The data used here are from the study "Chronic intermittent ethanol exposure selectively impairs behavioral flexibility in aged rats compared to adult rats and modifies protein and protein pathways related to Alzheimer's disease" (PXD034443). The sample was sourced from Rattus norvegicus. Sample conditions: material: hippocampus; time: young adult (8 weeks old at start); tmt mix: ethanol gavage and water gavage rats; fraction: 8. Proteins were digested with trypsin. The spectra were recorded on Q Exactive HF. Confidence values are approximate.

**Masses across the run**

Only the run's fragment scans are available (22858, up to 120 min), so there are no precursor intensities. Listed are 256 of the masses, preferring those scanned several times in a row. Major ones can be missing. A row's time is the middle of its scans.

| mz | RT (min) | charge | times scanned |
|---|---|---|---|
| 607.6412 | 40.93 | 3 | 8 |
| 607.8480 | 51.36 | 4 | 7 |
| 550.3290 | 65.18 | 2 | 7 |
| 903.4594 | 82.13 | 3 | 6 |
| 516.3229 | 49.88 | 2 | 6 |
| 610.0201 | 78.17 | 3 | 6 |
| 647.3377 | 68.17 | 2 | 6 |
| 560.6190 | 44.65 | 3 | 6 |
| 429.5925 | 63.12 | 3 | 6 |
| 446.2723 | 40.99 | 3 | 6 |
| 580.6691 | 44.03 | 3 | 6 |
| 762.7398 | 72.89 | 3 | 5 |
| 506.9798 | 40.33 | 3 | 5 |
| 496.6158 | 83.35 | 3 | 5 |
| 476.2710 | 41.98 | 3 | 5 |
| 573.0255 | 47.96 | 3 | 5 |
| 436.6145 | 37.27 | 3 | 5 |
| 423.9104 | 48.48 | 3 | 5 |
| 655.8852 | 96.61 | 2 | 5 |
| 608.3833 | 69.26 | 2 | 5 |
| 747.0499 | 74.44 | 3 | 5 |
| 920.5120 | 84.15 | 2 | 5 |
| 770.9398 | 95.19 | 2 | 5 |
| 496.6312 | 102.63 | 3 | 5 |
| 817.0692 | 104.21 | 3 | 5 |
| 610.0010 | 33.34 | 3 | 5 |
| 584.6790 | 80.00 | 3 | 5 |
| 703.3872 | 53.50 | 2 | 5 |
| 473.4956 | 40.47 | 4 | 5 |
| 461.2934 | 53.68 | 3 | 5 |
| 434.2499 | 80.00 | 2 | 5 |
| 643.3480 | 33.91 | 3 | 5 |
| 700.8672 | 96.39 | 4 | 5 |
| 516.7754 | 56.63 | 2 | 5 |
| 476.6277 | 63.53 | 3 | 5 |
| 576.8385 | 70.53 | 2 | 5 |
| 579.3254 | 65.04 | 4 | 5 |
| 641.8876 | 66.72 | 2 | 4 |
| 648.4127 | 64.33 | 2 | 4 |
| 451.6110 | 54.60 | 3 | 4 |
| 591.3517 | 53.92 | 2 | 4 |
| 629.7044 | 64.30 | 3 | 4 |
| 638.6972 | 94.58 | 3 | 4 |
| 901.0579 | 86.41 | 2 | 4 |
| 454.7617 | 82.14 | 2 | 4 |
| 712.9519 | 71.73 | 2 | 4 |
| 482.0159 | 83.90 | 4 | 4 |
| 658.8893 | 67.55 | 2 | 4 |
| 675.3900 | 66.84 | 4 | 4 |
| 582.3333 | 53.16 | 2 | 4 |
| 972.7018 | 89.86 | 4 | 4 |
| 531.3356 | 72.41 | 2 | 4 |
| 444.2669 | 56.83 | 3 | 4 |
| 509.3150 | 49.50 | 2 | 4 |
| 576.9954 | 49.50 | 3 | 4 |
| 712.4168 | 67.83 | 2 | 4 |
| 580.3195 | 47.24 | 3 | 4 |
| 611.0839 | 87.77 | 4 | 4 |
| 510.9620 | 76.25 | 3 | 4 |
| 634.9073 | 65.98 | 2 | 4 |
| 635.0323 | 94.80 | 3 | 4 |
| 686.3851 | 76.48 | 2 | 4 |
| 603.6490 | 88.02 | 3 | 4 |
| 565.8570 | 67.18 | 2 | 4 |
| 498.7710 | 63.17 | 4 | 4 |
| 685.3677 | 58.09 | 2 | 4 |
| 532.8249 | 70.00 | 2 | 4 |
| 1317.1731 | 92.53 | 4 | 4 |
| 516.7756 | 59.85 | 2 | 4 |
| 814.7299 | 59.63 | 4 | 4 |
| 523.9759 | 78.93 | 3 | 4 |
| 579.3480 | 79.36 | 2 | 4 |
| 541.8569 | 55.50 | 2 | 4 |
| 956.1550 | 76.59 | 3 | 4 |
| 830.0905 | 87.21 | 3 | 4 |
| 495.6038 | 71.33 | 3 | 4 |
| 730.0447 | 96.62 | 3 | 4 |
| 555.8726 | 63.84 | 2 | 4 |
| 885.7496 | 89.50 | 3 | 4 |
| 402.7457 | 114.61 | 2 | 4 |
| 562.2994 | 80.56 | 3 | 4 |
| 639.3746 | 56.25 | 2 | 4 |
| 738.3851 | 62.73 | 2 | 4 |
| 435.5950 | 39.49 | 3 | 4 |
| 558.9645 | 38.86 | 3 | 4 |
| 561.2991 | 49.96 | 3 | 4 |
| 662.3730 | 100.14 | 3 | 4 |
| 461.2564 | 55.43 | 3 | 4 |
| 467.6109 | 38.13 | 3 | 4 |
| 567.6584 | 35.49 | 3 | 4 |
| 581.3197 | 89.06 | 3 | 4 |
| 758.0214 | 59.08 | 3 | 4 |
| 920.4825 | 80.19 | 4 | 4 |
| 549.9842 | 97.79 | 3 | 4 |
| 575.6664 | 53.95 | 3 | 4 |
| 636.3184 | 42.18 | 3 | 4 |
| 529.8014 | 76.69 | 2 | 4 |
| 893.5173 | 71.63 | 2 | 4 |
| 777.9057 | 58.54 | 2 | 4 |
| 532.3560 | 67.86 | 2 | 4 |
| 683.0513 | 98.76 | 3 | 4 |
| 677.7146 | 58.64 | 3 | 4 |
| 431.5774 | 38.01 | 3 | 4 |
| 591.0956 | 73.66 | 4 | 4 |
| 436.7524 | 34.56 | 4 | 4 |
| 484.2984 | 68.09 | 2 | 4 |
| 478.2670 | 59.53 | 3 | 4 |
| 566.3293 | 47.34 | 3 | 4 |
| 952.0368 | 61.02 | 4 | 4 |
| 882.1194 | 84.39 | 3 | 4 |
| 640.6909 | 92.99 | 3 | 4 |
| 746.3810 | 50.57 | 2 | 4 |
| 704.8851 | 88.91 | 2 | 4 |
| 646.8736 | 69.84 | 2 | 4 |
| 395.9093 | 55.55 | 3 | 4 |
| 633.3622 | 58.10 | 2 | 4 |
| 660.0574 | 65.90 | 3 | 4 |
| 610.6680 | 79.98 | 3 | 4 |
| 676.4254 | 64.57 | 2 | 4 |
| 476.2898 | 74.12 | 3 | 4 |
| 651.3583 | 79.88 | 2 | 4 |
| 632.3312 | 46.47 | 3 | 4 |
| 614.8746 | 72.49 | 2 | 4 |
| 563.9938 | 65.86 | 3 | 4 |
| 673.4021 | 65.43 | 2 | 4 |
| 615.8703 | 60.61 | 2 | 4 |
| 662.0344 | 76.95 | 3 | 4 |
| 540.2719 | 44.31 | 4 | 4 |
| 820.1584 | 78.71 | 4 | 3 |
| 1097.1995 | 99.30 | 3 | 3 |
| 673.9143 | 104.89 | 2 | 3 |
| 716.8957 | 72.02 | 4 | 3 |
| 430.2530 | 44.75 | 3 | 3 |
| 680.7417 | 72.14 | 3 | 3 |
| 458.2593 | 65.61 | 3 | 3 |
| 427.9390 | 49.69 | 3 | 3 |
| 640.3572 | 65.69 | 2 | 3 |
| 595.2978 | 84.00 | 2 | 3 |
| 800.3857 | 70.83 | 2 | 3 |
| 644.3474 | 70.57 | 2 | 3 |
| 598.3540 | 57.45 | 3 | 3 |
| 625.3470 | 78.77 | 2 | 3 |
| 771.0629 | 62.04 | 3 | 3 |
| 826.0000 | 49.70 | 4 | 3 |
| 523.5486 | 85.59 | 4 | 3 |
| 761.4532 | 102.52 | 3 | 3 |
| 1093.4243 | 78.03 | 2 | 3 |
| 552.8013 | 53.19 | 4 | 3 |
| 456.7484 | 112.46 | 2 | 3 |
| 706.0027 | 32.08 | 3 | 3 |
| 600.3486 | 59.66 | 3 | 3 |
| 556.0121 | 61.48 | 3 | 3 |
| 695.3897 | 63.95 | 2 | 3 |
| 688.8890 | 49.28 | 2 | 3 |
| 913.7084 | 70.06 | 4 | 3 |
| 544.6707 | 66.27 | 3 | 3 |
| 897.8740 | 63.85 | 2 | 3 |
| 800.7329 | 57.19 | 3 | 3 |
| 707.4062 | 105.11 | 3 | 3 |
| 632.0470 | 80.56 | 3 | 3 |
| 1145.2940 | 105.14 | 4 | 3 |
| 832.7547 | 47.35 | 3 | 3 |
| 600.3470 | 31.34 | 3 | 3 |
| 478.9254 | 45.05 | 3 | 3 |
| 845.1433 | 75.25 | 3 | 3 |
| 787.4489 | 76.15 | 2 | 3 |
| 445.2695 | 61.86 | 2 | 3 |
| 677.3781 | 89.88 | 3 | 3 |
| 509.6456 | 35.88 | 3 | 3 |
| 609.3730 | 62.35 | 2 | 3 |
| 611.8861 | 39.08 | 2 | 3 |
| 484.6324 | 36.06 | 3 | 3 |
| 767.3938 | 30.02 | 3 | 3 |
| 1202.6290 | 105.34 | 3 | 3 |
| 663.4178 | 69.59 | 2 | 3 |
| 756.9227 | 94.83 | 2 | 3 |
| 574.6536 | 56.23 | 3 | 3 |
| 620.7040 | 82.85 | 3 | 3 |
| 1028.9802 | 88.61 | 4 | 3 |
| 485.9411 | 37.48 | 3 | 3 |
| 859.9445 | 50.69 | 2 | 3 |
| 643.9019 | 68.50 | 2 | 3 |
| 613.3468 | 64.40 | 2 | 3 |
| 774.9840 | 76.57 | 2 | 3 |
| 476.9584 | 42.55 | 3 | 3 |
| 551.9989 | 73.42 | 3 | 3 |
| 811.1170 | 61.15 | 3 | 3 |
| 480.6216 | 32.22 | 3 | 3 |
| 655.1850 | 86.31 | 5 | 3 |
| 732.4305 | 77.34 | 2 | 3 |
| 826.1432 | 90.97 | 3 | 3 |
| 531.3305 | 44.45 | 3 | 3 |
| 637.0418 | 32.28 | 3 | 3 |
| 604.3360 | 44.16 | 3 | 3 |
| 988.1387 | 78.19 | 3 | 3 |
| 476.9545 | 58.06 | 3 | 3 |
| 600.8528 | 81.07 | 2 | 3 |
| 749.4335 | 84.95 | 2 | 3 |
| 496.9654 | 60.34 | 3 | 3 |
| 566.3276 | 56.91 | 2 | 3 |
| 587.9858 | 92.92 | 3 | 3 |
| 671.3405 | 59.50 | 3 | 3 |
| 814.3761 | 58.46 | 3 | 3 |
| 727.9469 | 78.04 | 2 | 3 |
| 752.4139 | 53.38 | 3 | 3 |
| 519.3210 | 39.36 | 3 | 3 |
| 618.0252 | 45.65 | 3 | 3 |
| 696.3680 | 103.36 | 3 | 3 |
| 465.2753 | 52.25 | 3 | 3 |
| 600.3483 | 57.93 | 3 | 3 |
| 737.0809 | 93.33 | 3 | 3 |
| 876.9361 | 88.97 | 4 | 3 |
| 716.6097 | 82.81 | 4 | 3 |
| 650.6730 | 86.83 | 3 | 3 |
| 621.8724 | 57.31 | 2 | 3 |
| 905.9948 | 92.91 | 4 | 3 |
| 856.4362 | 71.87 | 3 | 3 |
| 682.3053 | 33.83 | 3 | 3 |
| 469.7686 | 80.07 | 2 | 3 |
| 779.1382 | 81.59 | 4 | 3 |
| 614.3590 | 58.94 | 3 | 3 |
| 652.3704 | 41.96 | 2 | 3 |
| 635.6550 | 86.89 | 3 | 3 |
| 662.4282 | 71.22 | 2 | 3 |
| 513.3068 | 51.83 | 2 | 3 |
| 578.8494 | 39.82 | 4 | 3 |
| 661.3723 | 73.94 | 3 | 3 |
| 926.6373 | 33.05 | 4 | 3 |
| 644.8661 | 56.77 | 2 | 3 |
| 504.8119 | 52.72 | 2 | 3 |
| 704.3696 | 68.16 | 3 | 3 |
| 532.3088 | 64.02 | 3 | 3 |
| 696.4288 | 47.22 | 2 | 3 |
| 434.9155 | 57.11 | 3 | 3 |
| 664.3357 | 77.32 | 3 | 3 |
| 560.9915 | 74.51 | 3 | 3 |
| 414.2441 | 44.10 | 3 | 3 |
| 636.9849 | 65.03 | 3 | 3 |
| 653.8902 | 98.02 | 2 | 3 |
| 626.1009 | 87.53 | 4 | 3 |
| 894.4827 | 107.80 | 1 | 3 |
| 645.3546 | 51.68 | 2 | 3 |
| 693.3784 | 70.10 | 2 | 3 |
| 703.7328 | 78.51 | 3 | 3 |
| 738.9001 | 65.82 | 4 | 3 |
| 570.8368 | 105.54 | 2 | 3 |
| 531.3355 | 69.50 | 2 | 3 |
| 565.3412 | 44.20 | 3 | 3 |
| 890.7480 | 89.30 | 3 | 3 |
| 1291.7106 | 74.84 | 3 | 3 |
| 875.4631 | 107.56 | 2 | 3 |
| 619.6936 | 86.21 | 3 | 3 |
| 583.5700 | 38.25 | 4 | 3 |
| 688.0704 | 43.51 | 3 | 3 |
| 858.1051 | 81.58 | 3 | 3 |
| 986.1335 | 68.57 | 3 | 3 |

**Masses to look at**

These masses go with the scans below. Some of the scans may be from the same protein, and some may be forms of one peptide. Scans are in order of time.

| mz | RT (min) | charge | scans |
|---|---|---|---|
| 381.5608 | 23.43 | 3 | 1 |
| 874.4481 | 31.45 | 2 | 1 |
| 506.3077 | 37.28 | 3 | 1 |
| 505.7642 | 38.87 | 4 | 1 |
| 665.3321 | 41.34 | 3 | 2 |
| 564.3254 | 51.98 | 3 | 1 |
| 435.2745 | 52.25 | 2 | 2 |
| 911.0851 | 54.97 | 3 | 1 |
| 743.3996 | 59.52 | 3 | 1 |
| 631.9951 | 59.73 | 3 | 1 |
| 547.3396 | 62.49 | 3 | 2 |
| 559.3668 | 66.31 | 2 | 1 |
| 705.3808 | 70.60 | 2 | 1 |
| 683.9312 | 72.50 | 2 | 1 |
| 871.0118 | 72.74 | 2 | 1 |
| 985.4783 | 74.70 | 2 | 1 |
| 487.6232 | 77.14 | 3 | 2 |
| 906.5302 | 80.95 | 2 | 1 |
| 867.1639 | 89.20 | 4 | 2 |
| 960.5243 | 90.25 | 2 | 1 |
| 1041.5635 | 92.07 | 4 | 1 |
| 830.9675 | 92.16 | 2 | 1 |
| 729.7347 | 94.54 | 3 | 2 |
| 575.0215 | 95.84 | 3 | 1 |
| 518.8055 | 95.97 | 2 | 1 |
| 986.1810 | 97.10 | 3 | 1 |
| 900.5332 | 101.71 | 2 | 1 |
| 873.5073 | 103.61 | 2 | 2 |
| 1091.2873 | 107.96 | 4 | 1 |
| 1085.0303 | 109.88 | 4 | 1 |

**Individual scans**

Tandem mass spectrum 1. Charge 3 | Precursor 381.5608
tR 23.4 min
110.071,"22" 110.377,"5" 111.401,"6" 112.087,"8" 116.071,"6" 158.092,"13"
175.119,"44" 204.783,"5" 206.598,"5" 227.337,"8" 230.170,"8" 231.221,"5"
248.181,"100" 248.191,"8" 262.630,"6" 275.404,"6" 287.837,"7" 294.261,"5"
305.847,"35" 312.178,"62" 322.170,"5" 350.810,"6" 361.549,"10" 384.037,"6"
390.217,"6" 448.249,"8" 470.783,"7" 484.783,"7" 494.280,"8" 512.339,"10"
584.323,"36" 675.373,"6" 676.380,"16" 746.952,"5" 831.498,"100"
Ranked matches: unassigned

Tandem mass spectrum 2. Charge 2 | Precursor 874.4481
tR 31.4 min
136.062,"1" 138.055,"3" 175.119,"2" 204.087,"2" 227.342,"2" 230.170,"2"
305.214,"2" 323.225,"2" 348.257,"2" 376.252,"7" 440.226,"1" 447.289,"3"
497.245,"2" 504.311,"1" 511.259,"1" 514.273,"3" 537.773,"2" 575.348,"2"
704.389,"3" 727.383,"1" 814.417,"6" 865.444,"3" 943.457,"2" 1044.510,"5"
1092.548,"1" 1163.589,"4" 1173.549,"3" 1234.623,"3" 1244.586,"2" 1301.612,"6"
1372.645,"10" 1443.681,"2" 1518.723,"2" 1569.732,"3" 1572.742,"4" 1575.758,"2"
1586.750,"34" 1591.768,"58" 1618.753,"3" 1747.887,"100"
Ranked matches:
1. (tmtpro)-AAGAETESAAAGPQGR (confidence 99%)
Marked peaks:
175.119 → y1
305.214 → cleaved tag
348.257 → a1
376.252 → b1
440.226 → y4-NH3
447.289 → b2
497.245 → y5-NH3
504.311 → b3
514.273 → y5
575.348 → b4
704.389 → b5
727.383 → y8
814.417 → y9
865.444 → prec-H2O²⁺
943.457 → y10
1044.510 → y11
1092.548 → b9
1163.589 → b10
1173.549 → y12
1234.623 → b11
1244.586 → y13
1301.612 → y14
1372.645 → y15
1747.887 → prec

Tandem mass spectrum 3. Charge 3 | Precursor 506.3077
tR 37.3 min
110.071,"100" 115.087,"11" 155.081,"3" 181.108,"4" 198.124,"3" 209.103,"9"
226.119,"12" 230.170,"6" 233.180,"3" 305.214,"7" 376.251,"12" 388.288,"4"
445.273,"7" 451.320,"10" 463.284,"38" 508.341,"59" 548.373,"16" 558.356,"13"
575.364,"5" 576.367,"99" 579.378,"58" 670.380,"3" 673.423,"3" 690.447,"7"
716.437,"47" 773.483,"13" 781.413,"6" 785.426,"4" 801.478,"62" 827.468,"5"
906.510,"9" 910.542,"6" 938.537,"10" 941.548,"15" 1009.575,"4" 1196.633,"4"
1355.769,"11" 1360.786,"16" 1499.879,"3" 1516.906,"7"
Ranked matches:
1. (tmtpro)-ASLPQHAGK(tmtpro) (confidence 99%)
Marked peaks:
110.071 → Imm-H
181.108 → int(HA-CO)
198.124 → int(PQ-CO)
209.103 → int(HA)
226.119 → int(PQ)
305.214 → cleaved tag
376.251 → b1
445.273 → b2-H2O
451.320 → y1
463.284 → b2
508.341 → y2
548.373 → a3
558.356 → b3-H2O
576.367 → b3
579.378 → y3
673.423 → b4
716.437 → y4
773.483 → a5
801.478 → b5
827.468 → y5-NH3
910.542 → a6
938.537 → b6
941.548 → y6
1009.575 → b7
1516.906 → prec

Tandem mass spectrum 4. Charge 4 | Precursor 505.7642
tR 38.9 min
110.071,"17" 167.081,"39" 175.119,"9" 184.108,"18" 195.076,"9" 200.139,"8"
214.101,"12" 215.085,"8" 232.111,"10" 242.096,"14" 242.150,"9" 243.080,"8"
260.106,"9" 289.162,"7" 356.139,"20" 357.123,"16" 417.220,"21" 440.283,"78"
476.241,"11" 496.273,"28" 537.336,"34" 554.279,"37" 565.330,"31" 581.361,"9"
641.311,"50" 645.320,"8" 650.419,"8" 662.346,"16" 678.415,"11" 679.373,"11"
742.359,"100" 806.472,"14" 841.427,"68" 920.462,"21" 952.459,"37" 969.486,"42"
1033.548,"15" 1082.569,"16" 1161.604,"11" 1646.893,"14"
Ranked matches:
1. (tmtpro)-QMNPYIQVTSHQNR (confidence 99%)
Marked peaks:
110.071 → Imm-H
175.119 → y1
242.150 → int(IQ)
289.162 → y2
417.220 → y3
476.241 → y8-H2O²⁺
554.279 → y4
641.311 → y5
742.359 → y6
841.427 → y7
920.462 → b5-H2O
952.459 → y8-NH3
969.486 → y8
1033.548 → b6-H2O
1082.569 → y9
1161.604 → b7-H2O

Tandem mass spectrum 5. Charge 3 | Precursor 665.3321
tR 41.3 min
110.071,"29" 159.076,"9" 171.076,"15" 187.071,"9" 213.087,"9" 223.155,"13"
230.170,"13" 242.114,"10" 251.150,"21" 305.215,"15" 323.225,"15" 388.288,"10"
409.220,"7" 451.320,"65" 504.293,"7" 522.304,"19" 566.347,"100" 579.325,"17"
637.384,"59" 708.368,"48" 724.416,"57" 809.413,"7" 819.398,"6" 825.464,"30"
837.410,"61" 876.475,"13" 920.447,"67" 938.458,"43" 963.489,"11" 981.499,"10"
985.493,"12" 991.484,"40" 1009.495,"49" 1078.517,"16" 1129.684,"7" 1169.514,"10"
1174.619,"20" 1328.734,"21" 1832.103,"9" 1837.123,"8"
Ranked matches:
1. HLGTLGEETAC(cam)TSADK(tmtpro) (confidence 99%)
Marked peaks:
110.071 → Imm-H
159.076 → int(GT)
187.071 → int(GE)
223.155 → a2
251.150 → b2
305.215 → cleaved tag
409.220 → b4
451.320 → y1
504.293 → b5-H2O
522.304 → b5
566.347 → y2
579.325 → b6
637.384 → y3
708.368 → b7
724.416 → y4
809.413 → a8
819.398 → b8-H2O
825.464 → y5
837.410 → b8
920.447 → b9-H2O
938.458 → b9
981.499 → a10
985.493 → y6
991.484 → b10-H2O
1009.495 → b10

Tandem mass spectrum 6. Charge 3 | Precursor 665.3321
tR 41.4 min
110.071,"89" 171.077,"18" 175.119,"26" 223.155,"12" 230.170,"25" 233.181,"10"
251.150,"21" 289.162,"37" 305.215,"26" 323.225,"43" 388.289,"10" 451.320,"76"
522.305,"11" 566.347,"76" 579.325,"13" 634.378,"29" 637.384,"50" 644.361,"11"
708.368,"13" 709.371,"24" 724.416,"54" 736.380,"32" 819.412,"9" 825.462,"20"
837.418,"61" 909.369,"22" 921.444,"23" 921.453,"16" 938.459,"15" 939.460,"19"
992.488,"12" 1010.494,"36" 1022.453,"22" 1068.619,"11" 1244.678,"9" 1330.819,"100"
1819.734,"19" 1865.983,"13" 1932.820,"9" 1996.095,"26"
Same precursor as scan 5 and at about the same time. Shared peaks include that scan's b7, b8, b9, y1, y2, y3, y4 and y5.
Ranked matches:
1. HLGTLGEETAC(cam)TSADK(tmtpro) (confidence 99%)
Marked peaks:
110.071 → Imm-H
223.155 → a2
251.150 → b2
305.215 → cleaved tag
451.320 → y1
522.305 → b5
566.347 → y2
579.325 → b6
637.384 → y3
708.368 → b7
724.416 → y4
825.462 → y5
837.418 → b8
938.459 → b9

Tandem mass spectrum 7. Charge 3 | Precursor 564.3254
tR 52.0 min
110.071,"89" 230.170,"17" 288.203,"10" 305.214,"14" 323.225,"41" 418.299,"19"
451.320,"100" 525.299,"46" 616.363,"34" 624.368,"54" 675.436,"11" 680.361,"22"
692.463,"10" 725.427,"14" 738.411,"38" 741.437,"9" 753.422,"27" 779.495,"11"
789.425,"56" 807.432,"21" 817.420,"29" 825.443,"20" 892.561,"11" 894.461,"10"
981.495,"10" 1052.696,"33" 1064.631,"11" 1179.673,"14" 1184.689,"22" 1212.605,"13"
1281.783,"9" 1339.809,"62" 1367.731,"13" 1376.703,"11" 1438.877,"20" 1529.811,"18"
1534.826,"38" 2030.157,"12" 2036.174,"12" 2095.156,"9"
Ranked matches:
1. (tmtpro)-GYVNSSSQIK(tmtpro) (confidence 99%)
Marked peaks:
305.214 → cleaved tag
451.320 → y1
525.299 → b2
624.368 → b3
675.436 → y3-NH3
692.463 → y3
738.411 → b4
779.495 → y4
807.432 → b5-H2O
825.443 → b5
894.461 → b6-H2O
981.495 → b7-H2O

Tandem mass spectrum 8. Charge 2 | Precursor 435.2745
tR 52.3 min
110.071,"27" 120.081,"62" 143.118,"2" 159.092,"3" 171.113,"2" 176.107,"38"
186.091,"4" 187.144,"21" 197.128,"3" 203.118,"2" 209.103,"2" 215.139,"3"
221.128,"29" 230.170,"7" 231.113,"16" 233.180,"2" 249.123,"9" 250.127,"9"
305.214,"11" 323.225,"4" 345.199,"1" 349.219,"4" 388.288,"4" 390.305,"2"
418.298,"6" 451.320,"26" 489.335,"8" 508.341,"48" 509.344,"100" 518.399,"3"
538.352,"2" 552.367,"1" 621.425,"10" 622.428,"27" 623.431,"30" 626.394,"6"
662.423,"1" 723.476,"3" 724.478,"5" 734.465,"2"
Ranked matches: not identified

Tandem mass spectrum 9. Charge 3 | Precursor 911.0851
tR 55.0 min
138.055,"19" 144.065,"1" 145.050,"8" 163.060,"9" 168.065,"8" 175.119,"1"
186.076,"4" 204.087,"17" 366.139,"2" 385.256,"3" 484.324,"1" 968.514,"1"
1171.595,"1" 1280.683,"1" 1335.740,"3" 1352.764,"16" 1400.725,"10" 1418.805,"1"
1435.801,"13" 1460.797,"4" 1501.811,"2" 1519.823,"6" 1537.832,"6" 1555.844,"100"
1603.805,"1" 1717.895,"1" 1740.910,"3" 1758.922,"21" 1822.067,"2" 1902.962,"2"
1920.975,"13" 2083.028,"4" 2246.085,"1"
Ranked matches:
1. (tmtpro)-N(HexNAc2Hex6)YTWVPIR (confidence 90%)
Marked peaks:
138.055 → HexNAc fragment oxonium
144.065 → HexNAc fragment oxonium
168.065 → HexNAc-2H2O oxonium
175.119 → y1
186.076 → HexNAc-H2O oxonium
204.087 → HexNAc oxonium
366.139 → HexHexNAc oxonium
385.256 → y3
484.324 → y4
968.514 → b5
1352.764 → Y0
1555.844 → Y1
1758.922 → Y2
1920.975 → Y3
2083.028 → Y4

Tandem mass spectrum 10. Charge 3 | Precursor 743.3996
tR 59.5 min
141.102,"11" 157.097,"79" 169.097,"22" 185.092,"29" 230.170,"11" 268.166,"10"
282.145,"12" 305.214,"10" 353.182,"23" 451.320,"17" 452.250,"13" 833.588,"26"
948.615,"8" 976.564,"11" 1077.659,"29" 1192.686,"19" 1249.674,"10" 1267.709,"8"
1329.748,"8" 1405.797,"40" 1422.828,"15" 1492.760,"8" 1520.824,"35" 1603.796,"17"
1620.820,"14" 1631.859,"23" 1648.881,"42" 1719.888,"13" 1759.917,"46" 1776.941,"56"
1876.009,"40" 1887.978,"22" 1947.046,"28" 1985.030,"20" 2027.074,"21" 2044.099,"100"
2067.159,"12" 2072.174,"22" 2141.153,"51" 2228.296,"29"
Ranked matches:
1. SPPAVQQDNVDEDLIRK(tmtpro) (confidence 99%)
Marked peaks:
141.102 → int(PA-CO)
157.097 → a2
169.097 → int(PA)
185.092 → b2
268.166 → int(PAV)
282.145 → b3
305.214 → cleaved tag
353.182 → b4
451.320 → y1
452.250 → b5
833.588 → y4
948.615 → y5
1077.659 → y6
1192.686 → y7
1405.797 → y9
1520.824 → y10
1631.859 → y11-NH3
1648.881 → y11
1759.917 → y12-NH3
1776.941 → y12
1876.009 → y13
1947.046 → y14
2027.074 → y15-NH3
2044.099 → y15
2141.153 → y16

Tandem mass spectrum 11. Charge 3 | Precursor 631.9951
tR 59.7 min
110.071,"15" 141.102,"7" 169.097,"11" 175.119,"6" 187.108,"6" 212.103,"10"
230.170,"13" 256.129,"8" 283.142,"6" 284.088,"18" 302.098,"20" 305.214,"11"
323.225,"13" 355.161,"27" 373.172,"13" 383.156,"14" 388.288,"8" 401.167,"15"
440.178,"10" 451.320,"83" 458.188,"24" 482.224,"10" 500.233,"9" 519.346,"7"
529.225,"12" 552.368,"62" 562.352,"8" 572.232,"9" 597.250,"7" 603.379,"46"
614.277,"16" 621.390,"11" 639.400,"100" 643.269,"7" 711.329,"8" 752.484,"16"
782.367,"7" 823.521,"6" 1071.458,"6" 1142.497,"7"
Ranked matches:
1. EGDVVNPASSDALSTK(tmtpro) (confidence 99%)
Marked peaks:
141.102 → int(PA-CO)
169.097 → int(PA)
212.103 → int(NP)
256.129 → int(PAS)
283.142 → int(NPA)
284.088 → b3-H2O
302.098 → b3
305.214 → cleaved tag
373.172 → a4
383.156 → b4-H2O
401.167 → b4
451.320 → y1
458.188 → int(PASSD)
482.224 → b5-H2O
500.233 → b5
529.225 → int(PASSDA)
552.368 → y2
597.250 → b6-NH3
614.277 → b6
621.390 → y3-H2O
639.400 → y3
711.329 → b7
752.484 → y4
782.367 → b8
823.521 → y5
1071.458 → b11
1142.497 → b12

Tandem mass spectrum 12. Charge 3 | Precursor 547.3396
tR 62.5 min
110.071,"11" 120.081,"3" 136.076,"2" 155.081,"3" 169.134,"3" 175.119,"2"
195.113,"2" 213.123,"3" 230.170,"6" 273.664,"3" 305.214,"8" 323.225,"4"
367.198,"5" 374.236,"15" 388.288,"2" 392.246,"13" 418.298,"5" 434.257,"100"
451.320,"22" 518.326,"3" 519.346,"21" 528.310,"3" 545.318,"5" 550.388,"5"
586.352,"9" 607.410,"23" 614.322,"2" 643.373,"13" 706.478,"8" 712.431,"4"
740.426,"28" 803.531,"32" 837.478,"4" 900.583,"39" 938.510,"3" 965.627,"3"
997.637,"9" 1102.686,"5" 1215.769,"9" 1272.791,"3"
Ranked matches:
1. (tmtpro)-SPGPPPPVGVK(tmtpro) (confidence 99%)
Marked peaks:
155.081 → int(PG)
195.113 → int(PP)
305.214 → cleaved tag
392.246 → b1
451.320 → y1
518.326 → a3
528.310 → b3-H2O
550.388 → y2
607.410 → y3
643.373 → b4
706.478 → y4
712.431 → a5
740.426 → b5
803.531 → y5
837.478 → b6
900.583 → y6
997.637 → y7

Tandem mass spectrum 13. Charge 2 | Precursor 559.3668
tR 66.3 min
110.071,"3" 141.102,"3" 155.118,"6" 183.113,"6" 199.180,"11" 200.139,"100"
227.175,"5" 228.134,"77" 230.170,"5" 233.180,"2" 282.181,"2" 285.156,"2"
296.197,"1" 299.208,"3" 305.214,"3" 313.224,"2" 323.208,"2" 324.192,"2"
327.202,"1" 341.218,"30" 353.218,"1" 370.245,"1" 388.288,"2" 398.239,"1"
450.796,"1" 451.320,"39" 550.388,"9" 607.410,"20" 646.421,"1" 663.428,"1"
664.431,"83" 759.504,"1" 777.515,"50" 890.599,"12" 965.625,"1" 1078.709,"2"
Ranked matches:
1. NIILGGVK(tmtpro) (confidence 99%)
Marked peaks:
199.180 → int(II-CO)
200.139 → a2
227.175 → int(II)
228.134 → b2
305.214 → cleaved tag
313.224 → a3
323.208 → b3-H2O
324.192 → b3-NH3
327.202 → int(LGGV)
341.218 → b3
451.320 → y1
550.388 → y2
607.410 → y3
646.421 → y4-H2O
664.431 → y4
777.515 → y5
890.599 → y6

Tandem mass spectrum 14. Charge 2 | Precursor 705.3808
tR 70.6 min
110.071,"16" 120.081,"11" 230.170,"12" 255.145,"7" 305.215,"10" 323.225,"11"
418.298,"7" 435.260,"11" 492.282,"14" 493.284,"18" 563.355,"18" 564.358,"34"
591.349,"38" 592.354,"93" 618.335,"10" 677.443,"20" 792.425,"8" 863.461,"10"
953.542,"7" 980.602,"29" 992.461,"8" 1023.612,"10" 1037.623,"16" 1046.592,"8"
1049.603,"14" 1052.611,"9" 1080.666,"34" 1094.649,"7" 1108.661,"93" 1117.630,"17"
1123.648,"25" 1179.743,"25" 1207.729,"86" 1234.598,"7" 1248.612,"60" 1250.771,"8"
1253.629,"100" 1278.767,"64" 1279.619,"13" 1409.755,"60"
Ranked matches:
1. (tmtpro)-LMNEAFQPR (confidence 90%)
Marked peaks:
120.081 → Imm-F
255.145 → y2-NH3
305.215 → cleaved tag
418.298 → b1
618.335 → y5
792.425 → b4
863.461 → b5
992.461 → y8
1409.755 → prec

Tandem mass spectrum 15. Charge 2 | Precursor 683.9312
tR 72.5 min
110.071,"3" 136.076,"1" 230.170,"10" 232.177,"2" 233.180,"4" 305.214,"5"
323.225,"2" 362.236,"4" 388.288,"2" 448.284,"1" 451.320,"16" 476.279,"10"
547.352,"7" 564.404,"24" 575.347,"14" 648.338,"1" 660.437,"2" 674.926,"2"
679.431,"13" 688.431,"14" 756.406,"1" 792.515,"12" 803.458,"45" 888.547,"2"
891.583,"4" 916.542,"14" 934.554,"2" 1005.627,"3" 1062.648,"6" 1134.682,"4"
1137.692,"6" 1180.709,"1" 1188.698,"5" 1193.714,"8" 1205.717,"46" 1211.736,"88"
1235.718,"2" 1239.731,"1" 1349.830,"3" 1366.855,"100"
Ranked matches:
1. (tmtpro)-GNVLDIK(tmtpro) (confidence 99%)
Marked peaks:
305.214 → cleaved tag
362.236 → b1
448.284 → a2
451.320 → y1
476.279 → b2
547.352 → a3
564.404 → y2
575.347 → b3
660.437 → a4
674.926 → prec-H2O²⁺
679.431 → y3
688.431 → b4
792.515 → y4
803.458 → b5
888.547 → a6
891.583 → y5
916.542 → b6
1005.627 → y6
1366.855 → prec

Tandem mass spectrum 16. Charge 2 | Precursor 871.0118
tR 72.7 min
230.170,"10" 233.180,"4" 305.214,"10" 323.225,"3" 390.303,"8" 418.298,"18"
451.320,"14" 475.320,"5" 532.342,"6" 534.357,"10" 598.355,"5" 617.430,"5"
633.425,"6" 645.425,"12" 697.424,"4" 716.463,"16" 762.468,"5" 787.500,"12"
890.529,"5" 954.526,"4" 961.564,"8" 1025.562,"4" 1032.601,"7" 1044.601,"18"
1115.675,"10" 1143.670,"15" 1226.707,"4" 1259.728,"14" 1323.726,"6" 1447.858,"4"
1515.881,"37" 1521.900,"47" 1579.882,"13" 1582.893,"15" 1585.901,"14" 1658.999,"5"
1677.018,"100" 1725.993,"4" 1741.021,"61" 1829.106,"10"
Ranked matches:
1. (tmtpro)-IGGLAAQEVM(ox)K(tmtpro) (confidence 99%)
Marked peaks:
305.214 → cleaved tag
390.303 → a1
418.298 → b1
451.320 → y1
475.320 → b2
532.342 → b3
534.357 → y2-CH4SO
598.355 → y2
617.430 → a4
633.425 → y3-CH4SO
645.425 → b4
697.424 → y3
716.463 → b5
762.468 → y4-CH4SO
787.500 → b6
890.529 → y5-CH4SO
954.526 → y5
961.564 → y6-CH4SO
1025.562 → y6
1032.601 → y7-CH4SO
1044.601 → b8
1115.675 → a9
1143.670 → b9
1226.707 → b10-CH4SO
1259.728 → y10-CH4SO
1323.726 → y10
1741.021 → prec

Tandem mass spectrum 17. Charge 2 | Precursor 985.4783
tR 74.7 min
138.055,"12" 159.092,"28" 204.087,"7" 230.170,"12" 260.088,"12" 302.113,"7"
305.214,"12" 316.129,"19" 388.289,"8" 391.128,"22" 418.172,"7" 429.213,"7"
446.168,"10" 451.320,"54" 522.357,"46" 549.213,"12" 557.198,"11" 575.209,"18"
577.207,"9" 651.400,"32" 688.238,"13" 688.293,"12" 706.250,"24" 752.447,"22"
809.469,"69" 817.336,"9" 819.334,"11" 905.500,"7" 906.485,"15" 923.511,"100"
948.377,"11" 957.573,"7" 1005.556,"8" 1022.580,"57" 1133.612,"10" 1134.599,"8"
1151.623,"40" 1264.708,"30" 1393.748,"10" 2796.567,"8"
Ranked matches:
1. MSGDWELEVNGTEAK(tmtpro) (confidence 99%)
Marked peaks:
159.092 → Imm-W
260.088 → int(SGD)
302.113 → int(DW)
305.214 → cleaved tag
316.129 → int(WE)
391.128 → b4
429.213 → int(WEL)
446.168 → int(SGDW)
451.320 → y1
522.357 → y2
549.213 → a5
577.207 → b5
651.400 → y3
688.238 → b6-H2O
706.250 → b6
752.447 → y4
809.469 → y5
819.334 → b7
905.500 → y6-H2O
906.485 → y6-NH3
923.511 → y6
948.377 → b8
1005.556 → y7-NH3
1022.580 → y7
1133.612 → y8-H2O
1134.599 → y8-NH3
1151.623 → y8
1264.708 → y9
1393.748 → y10

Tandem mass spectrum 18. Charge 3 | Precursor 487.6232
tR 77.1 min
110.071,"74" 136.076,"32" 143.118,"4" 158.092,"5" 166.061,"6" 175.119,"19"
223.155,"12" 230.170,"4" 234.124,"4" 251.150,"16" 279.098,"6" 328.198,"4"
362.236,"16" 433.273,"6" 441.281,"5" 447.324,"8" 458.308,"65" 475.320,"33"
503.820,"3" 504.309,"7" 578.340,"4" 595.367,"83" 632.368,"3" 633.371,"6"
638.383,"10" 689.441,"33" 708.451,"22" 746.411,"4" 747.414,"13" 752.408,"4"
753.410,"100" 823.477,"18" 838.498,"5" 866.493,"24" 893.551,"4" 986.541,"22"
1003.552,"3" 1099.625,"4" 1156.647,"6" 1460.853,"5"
Ranked matches:
1. (tmtpro)-GIYDIHIGLR (confidence 99%)
Marked peaks:
110.071 → Imm-H
136.076 → Imm-Y
158.092 → y1-NH3
175.119 → y1
223.155 → int(IH-CO)
251.150 → int(IH)
279.098 → int(YD)
328.198 → y3-NH3
362.236 → b1
441.281 → y4-NH3
447.324 → a2
458.308 → y4
475.320 → b2
578.340 → y5-NH3
595.367 → y5
638.383 → b3
708.451 → y6
753.410 → b4
823.477 → y7
838.498 → a5
866.493 → b5
986.541 → y8
1003.552 → b6
1099.625 → y9
1460.853 → prec

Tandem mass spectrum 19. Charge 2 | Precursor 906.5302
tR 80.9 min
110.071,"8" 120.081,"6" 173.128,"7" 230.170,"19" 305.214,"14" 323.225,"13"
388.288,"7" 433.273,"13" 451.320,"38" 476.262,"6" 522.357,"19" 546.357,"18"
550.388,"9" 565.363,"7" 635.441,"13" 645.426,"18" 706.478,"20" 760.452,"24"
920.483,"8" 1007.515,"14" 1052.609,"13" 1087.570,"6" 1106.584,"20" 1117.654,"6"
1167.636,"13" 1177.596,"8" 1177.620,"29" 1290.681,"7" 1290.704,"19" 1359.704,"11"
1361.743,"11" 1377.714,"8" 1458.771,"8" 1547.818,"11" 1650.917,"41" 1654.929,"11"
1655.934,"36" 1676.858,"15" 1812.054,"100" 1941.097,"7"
Ranked matches:
1. (tmtpro)-GALVDC(cam)SVALAK(tmtpro) (confidence 99%)
Marked peaks:
305.214 → cleaved tag
433.273 → b2
451.320 → y1
522.357 → y2
546.357 → b3
635.441 → y3
645.426 → b4
706.478 → y4
760.452 → b5
920.483 → b6
1007.515 → b7
1052.609 → y7
1106.584 → b8
1167.636 → y8
1177.620 → b9
1290.704 → b10
1361.743 → b11
1812.054 → prec

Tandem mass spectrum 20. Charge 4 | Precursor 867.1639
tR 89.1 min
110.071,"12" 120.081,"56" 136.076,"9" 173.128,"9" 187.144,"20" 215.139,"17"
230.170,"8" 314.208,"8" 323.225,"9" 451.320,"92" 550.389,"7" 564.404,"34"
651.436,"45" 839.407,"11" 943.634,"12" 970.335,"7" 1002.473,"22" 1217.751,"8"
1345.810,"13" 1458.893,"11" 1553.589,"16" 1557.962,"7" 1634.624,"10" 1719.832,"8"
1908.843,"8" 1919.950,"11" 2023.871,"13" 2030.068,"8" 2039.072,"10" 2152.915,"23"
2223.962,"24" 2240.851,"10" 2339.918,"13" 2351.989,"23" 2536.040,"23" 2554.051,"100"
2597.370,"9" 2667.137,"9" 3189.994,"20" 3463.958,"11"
Ranked matches:
1. TLVLDC(cam)HYPEDEIGHEDEAESDIFSIK(tmtpro) (confidence 90%)
Marked peaks:
110.071 → Imm-H
120.081 → Imm-F
136.076 → Imm-Y
187.144 → a2
215.139 → b2
314.208 → b3
451.320 → y1
564.404 → y2
651.436 → y3
839.407 → b7
1002.473 → b8
1908.843 → b16
2023.871 → b17
2152.915 → b18
2223.962 → b19

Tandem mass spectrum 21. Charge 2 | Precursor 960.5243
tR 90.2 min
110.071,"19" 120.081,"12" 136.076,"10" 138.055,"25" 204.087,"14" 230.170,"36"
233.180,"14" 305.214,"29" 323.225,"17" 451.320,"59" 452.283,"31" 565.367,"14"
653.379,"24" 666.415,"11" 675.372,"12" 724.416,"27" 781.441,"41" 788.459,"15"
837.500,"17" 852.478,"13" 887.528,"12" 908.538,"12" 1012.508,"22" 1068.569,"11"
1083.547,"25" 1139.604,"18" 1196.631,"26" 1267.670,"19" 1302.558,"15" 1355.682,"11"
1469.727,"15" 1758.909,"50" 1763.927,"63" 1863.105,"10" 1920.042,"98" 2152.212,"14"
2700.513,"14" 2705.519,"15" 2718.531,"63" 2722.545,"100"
Ranked matches:
1. (tmtpro)-FLTDAC(cam)ALASDK(tmtpro) (confidence 99%)
Marked peaks:
120.081 → Imm-F
305.214 → cleaved tag
451.320 → y1
452.283 → b1
565.367 → b2
653.379 → y3
666.415 → b3
724.416 → y4
781.441 → b4
837.500 → y5
852.478 → b5
908.538 → y6
1012.508 → b6
1068.569 → y7
1083.547 → b7
1139.604 → y8
1196.631 → b8
1267.670 → b9
1355.682 → y10
1469.727 → b11
1920.042 → prec

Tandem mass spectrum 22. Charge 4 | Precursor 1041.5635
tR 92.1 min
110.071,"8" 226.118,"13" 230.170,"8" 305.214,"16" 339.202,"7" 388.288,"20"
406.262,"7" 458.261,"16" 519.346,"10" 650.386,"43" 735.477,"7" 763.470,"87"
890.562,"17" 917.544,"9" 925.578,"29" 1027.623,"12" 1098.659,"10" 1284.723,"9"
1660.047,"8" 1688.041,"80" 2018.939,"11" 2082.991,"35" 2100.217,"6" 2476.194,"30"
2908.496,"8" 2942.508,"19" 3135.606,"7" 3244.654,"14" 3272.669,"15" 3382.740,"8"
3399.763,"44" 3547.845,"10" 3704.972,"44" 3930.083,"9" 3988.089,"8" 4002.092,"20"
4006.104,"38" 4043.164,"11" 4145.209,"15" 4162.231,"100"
Ranked matches:
1. (tmtpro)-TLMIPGPQLK(tmtpro)PWEEYEETQGEAHK(tmtpro)PQLT (confidence 90%)
Marked peaks:
110.071 → Imm-H
226.118 → int(PQ)
305.214 → cleaved tag
339.202 → int(PQL)
406.262 → b1
458.261 → y4
519.346 → b2
650.386 → b3
735.477 → a4
763.470 → b4
890.562 → y5
917.544 → b6
925.578 → int(PGPQLK(tmtpro))
1027.623 → y6
1098.659 → y7
1284.723 → y9
1660.047 → a10
1688.041 → b10
2100.217 → b13
2476.194 → y18
2908.496 → y19
3382.740 → y24-H2O

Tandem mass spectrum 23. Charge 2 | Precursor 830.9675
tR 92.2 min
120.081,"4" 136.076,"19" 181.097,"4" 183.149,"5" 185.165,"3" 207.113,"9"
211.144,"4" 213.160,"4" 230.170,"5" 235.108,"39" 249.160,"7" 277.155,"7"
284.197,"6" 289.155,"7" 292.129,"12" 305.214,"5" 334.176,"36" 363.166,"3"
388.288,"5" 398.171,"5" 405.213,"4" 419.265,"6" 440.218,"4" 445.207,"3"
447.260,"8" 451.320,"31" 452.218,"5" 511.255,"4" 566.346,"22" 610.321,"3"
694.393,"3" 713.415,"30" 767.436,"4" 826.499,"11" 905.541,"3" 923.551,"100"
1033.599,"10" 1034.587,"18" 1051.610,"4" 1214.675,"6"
Ranked matches:
1. YAVLYQPLFDK(tmtpro) (confidence 99%)
Marked peaks:
120.081 → Imm-F
136.076 → Imm-Y
183.149 → int(PL-CO)
185.165 → int(VL-CO)
207.113 → a2
211.144 → int(PL)
213.160 → int(VL)
235.108 → b2
249.160 → int(LY-CO)
277.155 → int(LY)
284.197 → int(AVL)
292.129 → int(YQ)
305.214 → cleaved tag
334.176 → b3
405.213 → int(LYQ)
419.265 → a4
447.260 → b4
451.320 → y1
566.346 → y2
610.321 → b5
713.415 → y3
826.499 → y4
905.541 → y5-H2O
923.551 → y5
1033.599 → y6-H2O
1034.587 → y6-NH3
1051.610 → y6
1214.675 → y7

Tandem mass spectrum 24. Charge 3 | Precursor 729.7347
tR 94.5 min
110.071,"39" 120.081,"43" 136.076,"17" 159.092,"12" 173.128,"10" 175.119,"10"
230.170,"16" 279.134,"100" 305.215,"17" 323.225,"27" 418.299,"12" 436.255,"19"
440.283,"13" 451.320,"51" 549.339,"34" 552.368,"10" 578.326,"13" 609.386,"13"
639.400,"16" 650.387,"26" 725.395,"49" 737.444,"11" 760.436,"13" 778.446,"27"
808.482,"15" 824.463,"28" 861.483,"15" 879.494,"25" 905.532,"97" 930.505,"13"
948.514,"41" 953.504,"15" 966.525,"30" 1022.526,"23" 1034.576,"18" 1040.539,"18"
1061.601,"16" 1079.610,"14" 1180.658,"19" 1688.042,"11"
Ranked matches:
1. (tmtpro)-WSFVESLEPAQVVHVR (confidence 99%)
Marked peaks:
110.071 → Imm-H
120.081 → Imm-F
159.092 → Imm-W
175.119 → y1
305.215 → cleaved tag
578.326 → b2
609.386 → y5
725.395 → b3
737.444 → y6
808.482 → y7
824.463 → b4
905.532 → y8
953.504 → b5
1022.526 → b6-H2O
1034.576 → y9
1040.539 → b6

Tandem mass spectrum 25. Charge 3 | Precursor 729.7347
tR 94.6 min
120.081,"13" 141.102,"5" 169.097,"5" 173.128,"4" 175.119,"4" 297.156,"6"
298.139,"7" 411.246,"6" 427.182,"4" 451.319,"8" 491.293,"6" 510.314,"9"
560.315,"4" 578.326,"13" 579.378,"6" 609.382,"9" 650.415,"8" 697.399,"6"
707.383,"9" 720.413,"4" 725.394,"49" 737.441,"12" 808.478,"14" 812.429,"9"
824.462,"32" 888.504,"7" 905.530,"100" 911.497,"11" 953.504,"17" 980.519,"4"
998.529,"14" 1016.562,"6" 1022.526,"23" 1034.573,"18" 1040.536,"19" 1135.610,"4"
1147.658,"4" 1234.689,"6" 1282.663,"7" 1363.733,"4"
The same precursor as scan 24 and at about the same time. Shared peaks include scan 24's b5, b6, y1, y5, y6, y7, y8 and y9.
Ranked matches:
1. (tmtpro)-WSFVESLEPAQVVHVR (confidence 99%)
Marked peaks:
120.081 → Imm-F
141.102 → int(PA-CO)
169.097 → int(PA)
175.119 → y1
297.156 → int(PAQ)
298.139 → int(EPA)
411.246 → y3
491.293 → b1
510.314 → y4
560.315 → b2-H2O
578.326 → b2
609.382 → y5
697.399 → a3
707.383 → b3-H2O
720.413 → y6-NH3
725.394 → b3
737.441 → y6
808.478 → y7
824.462 → b4
888.504 → y8-NH3
905.530 → y8
953.504 → b5
998.529 → b15-NH3²⁺
1016.562 → y9-H2O
1022.526 → b6-H2O
1034.573 → y9
1040.536 → b6
1135.610 → b7-H2O
1147.658 → y10
1234.689 → y11
1282.663 → b8
1363.733 → y12

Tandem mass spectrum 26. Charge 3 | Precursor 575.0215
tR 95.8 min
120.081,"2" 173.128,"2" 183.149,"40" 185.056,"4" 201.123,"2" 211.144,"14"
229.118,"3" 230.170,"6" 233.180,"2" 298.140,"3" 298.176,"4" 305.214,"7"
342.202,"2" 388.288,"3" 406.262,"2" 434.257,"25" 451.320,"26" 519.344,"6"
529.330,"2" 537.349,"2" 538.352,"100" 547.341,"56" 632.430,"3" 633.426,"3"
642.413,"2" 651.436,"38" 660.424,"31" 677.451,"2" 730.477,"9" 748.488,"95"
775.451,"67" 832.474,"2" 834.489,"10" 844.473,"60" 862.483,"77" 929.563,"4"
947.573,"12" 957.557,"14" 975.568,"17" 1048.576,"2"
Ranked matches:
1. (tmtpro)-ELLDSLPLSK(tmtpro) (confidence 99%)
Marked peaks:
173.128 → int(SL-CO)
183.149 → int(LP-CO)
201.123 → int(SL)
211.144 → int(LP)
229.118 → int(LD)
298.176 → int(SLP)
305.214 → cleaved tag
342.202 → int(LLD)
406.262 → a1
434.257 → b1
451.320 → y1
519.344 → a2
529.330 → b2-H2O
538.352 → y2
547.341 → b2
632.430 → a3
633.426 → y3-H2O
642.413 → b3-H2O
651.436 → y3
660.424 → b3
730.477 → y4-H2O
748.488 → y4
775.451 → b4
834.489 → a5
844.473 → b5-H2O
862.483 → b5
947.573 → a6
957.557 → b6-H2O
975.568 → b6

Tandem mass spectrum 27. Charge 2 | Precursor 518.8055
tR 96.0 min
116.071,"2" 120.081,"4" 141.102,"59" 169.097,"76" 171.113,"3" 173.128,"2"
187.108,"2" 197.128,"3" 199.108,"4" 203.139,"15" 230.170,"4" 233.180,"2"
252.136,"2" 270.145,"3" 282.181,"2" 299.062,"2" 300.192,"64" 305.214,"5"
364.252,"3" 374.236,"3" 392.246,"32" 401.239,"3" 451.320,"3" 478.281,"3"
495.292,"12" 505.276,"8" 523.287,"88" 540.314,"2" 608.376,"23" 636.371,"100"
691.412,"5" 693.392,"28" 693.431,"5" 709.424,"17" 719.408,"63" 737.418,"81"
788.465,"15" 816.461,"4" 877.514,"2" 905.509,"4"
Ranked matches:
1. (tmtpro)-SMLTPAL (confidence 99%)
Marked peaks:
141.102 → int(PA-CO)
169.097 → int(PA)
171.113 → int(TP-CO)
199.108 → int(TP)
203.139 → y2
252.136 → int(TPA-H2O)
270.145 → int(TPA)
282.181 → y3-H2O
300.192 → y3
305.214 → cleaved tag
364.252 → a1
392.246 → b1
401.239 → y4
495.292 → a2
505.276 → b2-H2O
523.287 → b2
608.376 → a3
636.371 → b3
709.424 → a4
719.408 → b4-H2O
737.418 → b4
816.461 → b5-H2O
877.514 → a6
905.509 → b6

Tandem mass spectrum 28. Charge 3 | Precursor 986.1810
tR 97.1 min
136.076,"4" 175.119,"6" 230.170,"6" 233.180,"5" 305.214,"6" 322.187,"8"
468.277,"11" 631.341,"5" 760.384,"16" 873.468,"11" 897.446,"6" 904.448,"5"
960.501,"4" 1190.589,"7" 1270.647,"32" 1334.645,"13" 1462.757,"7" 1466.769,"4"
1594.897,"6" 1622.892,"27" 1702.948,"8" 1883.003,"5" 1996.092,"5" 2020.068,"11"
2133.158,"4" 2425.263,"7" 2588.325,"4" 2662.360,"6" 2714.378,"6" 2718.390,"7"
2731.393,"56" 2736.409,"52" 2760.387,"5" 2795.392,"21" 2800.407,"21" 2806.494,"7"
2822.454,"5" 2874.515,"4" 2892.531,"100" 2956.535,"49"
Ranked matches:
1. (tmtpro)-YYEISTEK(tmtpro)PYLSYLM(ox)EFR (confidence 99%)
Marked peaks:
136.076 → Imm-Y
175.119 → y1
305.214 → cleaved tag
322.187 → y2
468.277 → b1
631.341 → b2
760.384 → b3
873.468 → b4
897.446 → y7-CH4SO
960.501 → b5
1190.589 → b7
1270.647 → y10-CH4SO
1334.645 → y10
1594.897 → a8
1622.892 → b8
1702.948 → y11-CH4SO
1883.003 → b10
1996.092 → b11
2020.068 → y14-CH4SO
2133.158 → y15-CH4SO
2425.263 → y17-CH4SO
2956.535 → prec

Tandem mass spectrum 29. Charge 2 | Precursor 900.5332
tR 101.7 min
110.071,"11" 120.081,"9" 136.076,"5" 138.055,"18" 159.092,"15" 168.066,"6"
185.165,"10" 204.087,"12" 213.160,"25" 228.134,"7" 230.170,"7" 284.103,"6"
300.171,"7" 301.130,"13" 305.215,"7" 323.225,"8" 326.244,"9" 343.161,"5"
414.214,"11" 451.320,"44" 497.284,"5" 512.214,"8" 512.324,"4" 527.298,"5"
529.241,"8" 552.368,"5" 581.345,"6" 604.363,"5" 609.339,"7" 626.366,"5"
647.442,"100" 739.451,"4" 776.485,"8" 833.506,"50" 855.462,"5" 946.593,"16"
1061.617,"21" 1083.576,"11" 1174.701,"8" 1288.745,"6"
Ranked matches:
1. VLIWNLDIGEPVK(tmtpro) (confidence 99%)
Marked peaks:
159.092 → Imm-W
185.165 → a2
213.160 → b2
228.134 → int(NL)
300.171 → int(IW)
301.130 → int(WN)
305.215 → cleaved tag
326.244 → b3
343.161 → int(NLD)
414.214 → int(IWN)
451.320 → y1
512.324 → b4
527.298 → int(LIWN)
529.241 → int(WNLD)
609.339 → b5-NH3
626.366 → b5
647.442 → y3
739.451 → b6
776.485 → y4
833.506 → y5
946.593 → y6
1061.617 → y7
1174.701 → y8
1288.745 → y9

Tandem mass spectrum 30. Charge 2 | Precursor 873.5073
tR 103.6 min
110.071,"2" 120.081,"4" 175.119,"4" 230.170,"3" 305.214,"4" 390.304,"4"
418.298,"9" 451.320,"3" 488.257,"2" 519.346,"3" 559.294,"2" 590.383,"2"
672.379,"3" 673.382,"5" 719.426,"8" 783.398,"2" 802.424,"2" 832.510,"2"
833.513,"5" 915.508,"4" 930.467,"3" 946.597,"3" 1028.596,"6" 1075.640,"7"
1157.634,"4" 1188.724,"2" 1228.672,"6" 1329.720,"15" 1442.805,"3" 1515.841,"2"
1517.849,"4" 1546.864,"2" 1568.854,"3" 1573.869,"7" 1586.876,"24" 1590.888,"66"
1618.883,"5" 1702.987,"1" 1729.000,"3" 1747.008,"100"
Ranked matches:
1. (tmtpro)-LTAEILELAGNAAR (confidence 90%)
Marked peaks:
175.119 → y1
305.214 → cleaved tag
390.304 → a1
418.298 → b1
488.257 → y5
519.346 → b2
559.294 → y6
590.383 → b3
672.379 → y7
719.426 → b4
832.510 → b5

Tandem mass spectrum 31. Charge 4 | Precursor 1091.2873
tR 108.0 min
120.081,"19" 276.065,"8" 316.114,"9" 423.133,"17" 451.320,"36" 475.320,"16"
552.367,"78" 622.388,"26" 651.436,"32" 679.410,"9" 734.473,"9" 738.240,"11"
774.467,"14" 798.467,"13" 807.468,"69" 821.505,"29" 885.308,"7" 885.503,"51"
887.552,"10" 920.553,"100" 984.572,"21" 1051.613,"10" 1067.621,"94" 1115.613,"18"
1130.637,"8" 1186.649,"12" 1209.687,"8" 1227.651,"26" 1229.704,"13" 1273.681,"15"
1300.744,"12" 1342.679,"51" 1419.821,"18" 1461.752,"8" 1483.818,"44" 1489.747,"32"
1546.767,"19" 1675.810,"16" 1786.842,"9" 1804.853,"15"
Ranked matches:
1. (tmtpro)-GLFGQLFC(cam)DFGEEMVLTDSNGEQPLSAMVSM(ox)VTK(tmtpro) (confidence 99%)
Marked peaks:
120.081 → Imm-F
276.065 → int(C(cam)D)
316.114 → int(GEE)
423.133 → int(FC(cam)D)
451.320 → y1
475.320 → b2
552.367 → y2
622.388 → b3
651.436 → y3
679.410 → b4
734.473 → y4-CH4SO
798.467 → y4
807.468 → b5
821.505 → y5-CH4SO
885.503 → y5
920.553 → b6
984.572 → y6
1051.613 → y7-CH4SO
1067.621 → b7
1115.613 → y7
1186.649 → y8
1209.687 → y9-CH4SO
1227.651 → b8
1273.681 → y9
1342.679 → b9
1419.821 → y11-CH4SO
1461.752 → a10
1483.818 → y11
1489.747 → b10
1546.767 → b11
1675.810 → b12
1786.842 → b13-H2O
1804.853 → b13

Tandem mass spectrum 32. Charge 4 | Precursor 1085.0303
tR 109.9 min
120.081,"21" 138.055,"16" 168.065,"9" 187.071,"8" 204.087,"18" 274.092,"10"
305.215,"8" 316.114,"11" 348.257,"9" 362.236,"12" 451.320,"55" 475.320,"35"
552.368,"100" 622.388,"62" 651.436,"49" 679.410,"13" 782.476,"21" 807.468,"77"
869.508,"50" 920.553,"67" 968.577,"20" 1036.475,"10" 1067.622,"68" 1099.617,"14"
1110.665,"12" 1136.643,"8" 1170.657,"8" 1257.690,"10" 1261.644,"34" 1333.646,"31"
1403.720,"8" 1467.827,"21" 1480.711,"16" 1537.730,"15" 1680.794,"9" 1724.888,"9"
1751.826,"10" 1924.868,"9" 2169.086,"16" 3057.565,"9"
Relative to scan 31, this peptide measures about 25.03 Da lighter. Recurring here: scan 31's b3, b4, b5, b6, b7, y1, y2 and y3.
Ranked matches:
1. (tmtpro)-GLFGQLFC(triox)DFGEEMVLTDSNGEQPLSAMVSMVTK(tmtpro) (confidence 90%)
Marked peaks:
120.081 → Imm-F
187.071 → int(GE)
305.215 → cleaved tag
316.114 → int(GEE)
362.236 → b1
451.320 → y1
475.320 → b2
552.368 → y2
622.388 → b3
651.436 → y3
679.410 → b4
782.476 → y4
807.468 → b5
869.508 → y5
920.553 → b6
968.577 → y6
1067.622 → b7
1099.617 → y7
1170.657 → y8
1257.690 → y9
1333.646 → b9
1467.827 → y11
1480.711 → b10
1537.730 → b11

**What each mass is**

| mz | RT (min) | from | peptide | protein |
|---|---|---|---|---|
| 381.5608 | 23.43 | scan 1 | unassigned | - |
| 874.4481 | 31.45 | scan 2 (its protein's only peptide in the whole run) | (tmtpro)-AAGAETESAAAGPQGR | Shpk (rests on one peptide) |
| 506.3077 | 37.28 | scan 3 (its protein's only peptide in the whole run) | (tmtpro)-ASLPQHAGK(tmtpro) | Nolc1 (rests on one peptide) |
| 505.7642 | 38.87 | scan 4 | (tmtpro)-QMNPYIQVTSHQNR | Uba1 |
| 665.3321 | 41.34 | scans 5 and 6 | HLGTLGEETAC(cam)TSADK(tmtpro) | Mprip |
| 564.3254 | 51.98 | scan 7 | (tmtpro)-GYVNSSSQIK(tmtpro) | Wdr44 |
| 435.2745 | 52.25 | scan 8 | unassigned | - |
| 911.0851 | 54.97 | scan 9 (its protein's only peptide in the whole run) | (tmtpro)-N(HexNAc2Hex6)YTWVPIR | Cacna2d2 (rests on one peptide) |
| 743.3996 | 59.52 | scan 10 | SPPAVQQDNVDEDLIRK(tmtpro) | Uba1 |
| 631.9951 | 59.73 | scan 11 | EGDVVNPASSDALSTK(tmtpro) | Wdr44 |
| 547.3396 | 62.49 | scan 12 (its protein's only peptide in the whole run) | (tmtpro)-SPGPPPPVGVK(tmtpro) | Irf2bpl (rests on one peptide) |
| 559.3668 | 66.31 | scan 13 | NIILGGVK(tmtpro) | Uba1 |
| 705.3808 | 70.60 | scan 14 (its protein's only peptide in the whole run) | (tmtpro)-LMNEAFQPR | Amz2 (rests on one peptide) |
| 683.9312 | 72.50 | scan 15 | (tmtpro)-GNVLDIK(tmtpro) | Coro2b |
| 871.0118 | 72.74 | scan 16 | (tmtpro)-IGGLAAQEVM(ox)K(tmtpro) | Uba1 |
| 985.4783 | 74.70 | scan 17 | MSGDWELEVNGTEAK(tmtpro) | C1qbp |
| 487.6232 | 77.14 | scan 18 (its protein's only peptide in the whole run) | (tmtpro)-GIYDIHIGLR | Clcn6 (rests on one peptide) |
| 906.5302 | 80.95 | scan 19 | (tmtpro)-GALVDC(cam)SVALAK(tmtpro) | Qars1 |
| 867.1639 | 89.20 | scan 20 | TLVLDC(cam)HYPEDEIGHEDEAESDIFSIK(tmtpro) | C1qbp |
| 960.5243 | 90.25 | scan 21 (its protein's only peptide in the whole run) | (tmtpro)-FLTDAC(cam)ALASDK(tmtpro) | Tlnrd1 (rests on one peptide) |
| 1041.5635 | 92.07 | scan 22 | (tmtpro)-TLMIPGPQLK(tmtpro)PWEEYEETQGEAHK(tmtpro)PQLT | Mrpl45 |
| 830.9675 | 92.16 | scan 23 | YAVLYQPLFDK(tmtpro) | Nap1l1 |
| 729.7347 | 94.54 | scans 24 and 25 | (tmtpro)-WSFVESLEPAQVVHVR | Mrpl45 |
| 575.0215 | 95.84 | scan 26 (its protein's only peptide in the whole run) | (tmtpro)-ELLDSLPLSK(tmtpro) | Cdc16 (rests on one peptide) |
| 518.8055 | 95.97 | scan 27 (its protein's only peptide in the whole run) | (tmtpro)-SMLTPAL | Rbbp9 (rests on one peptide) |
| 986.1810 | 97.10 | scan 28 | (tmtpro)-YYEISTEK(tmtpro)PYLSYLM(ox)EFR | Coro2b |
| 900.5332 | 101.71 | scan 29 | VLIWNLDIGEPVK(tmtpro) | Coro2b |
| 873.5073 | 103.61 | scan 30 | (tmtpro)-LTAEILELAGNAAR | Core Histone H2A/H2B/H3 domain-containing protein (A0ABK0LRD2) (or a close relative) |
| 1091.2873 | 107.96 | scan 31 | (tmtpro)-GLFGQLFC(cam)DFGEEMVLTDSNGEQPLSAMVSM(ox)VTK(tmtpro) | Uba1 |
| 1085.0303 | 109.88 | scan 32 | (tmtpro)-GLFGQLFC(triox)DFGEEMVLTDSNGEQPLSAMVSMVTK(tmtpro) | Uba1 |

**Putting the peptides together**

- Scans 4, 10, 13, 16, 31 and 32: 5 peptides of Ubiquitin-like modifier-activating enzyme 1 (Uba1, Q5U300). These scans cover residues 90-97, 193-226, 369-385, 401-411 and 538-551 of its 1058 residues.
- Scans 7 and 11: 2 peptides of WD repeat-containing protein 44 (Wdr44, Q9R037). These scans cover residues 178-193 and 777-786 of its 908 residues.
- Scans 15, 28 and 29: 3 peptides of Coronin (Coro2b, F1LMV9). These scans cover residues 88-94, 162-174 and 297-314 of its 480 residues.
- Scans 17 and 20: 2 peptides of Complement component 1 Q subcomponent-binding protein, mitochondrial (C1qbp, O35796). These scans cover residues 103-117 and 178-204 of its 279 residues.
- Scans 22, 24 and 25: 2 peptides of Large ribosomal subunit protein mL45 (Mrpl45, A0A8I5ZTB9). These scans cover residues 171-186 and 281-308 of its 308 residues.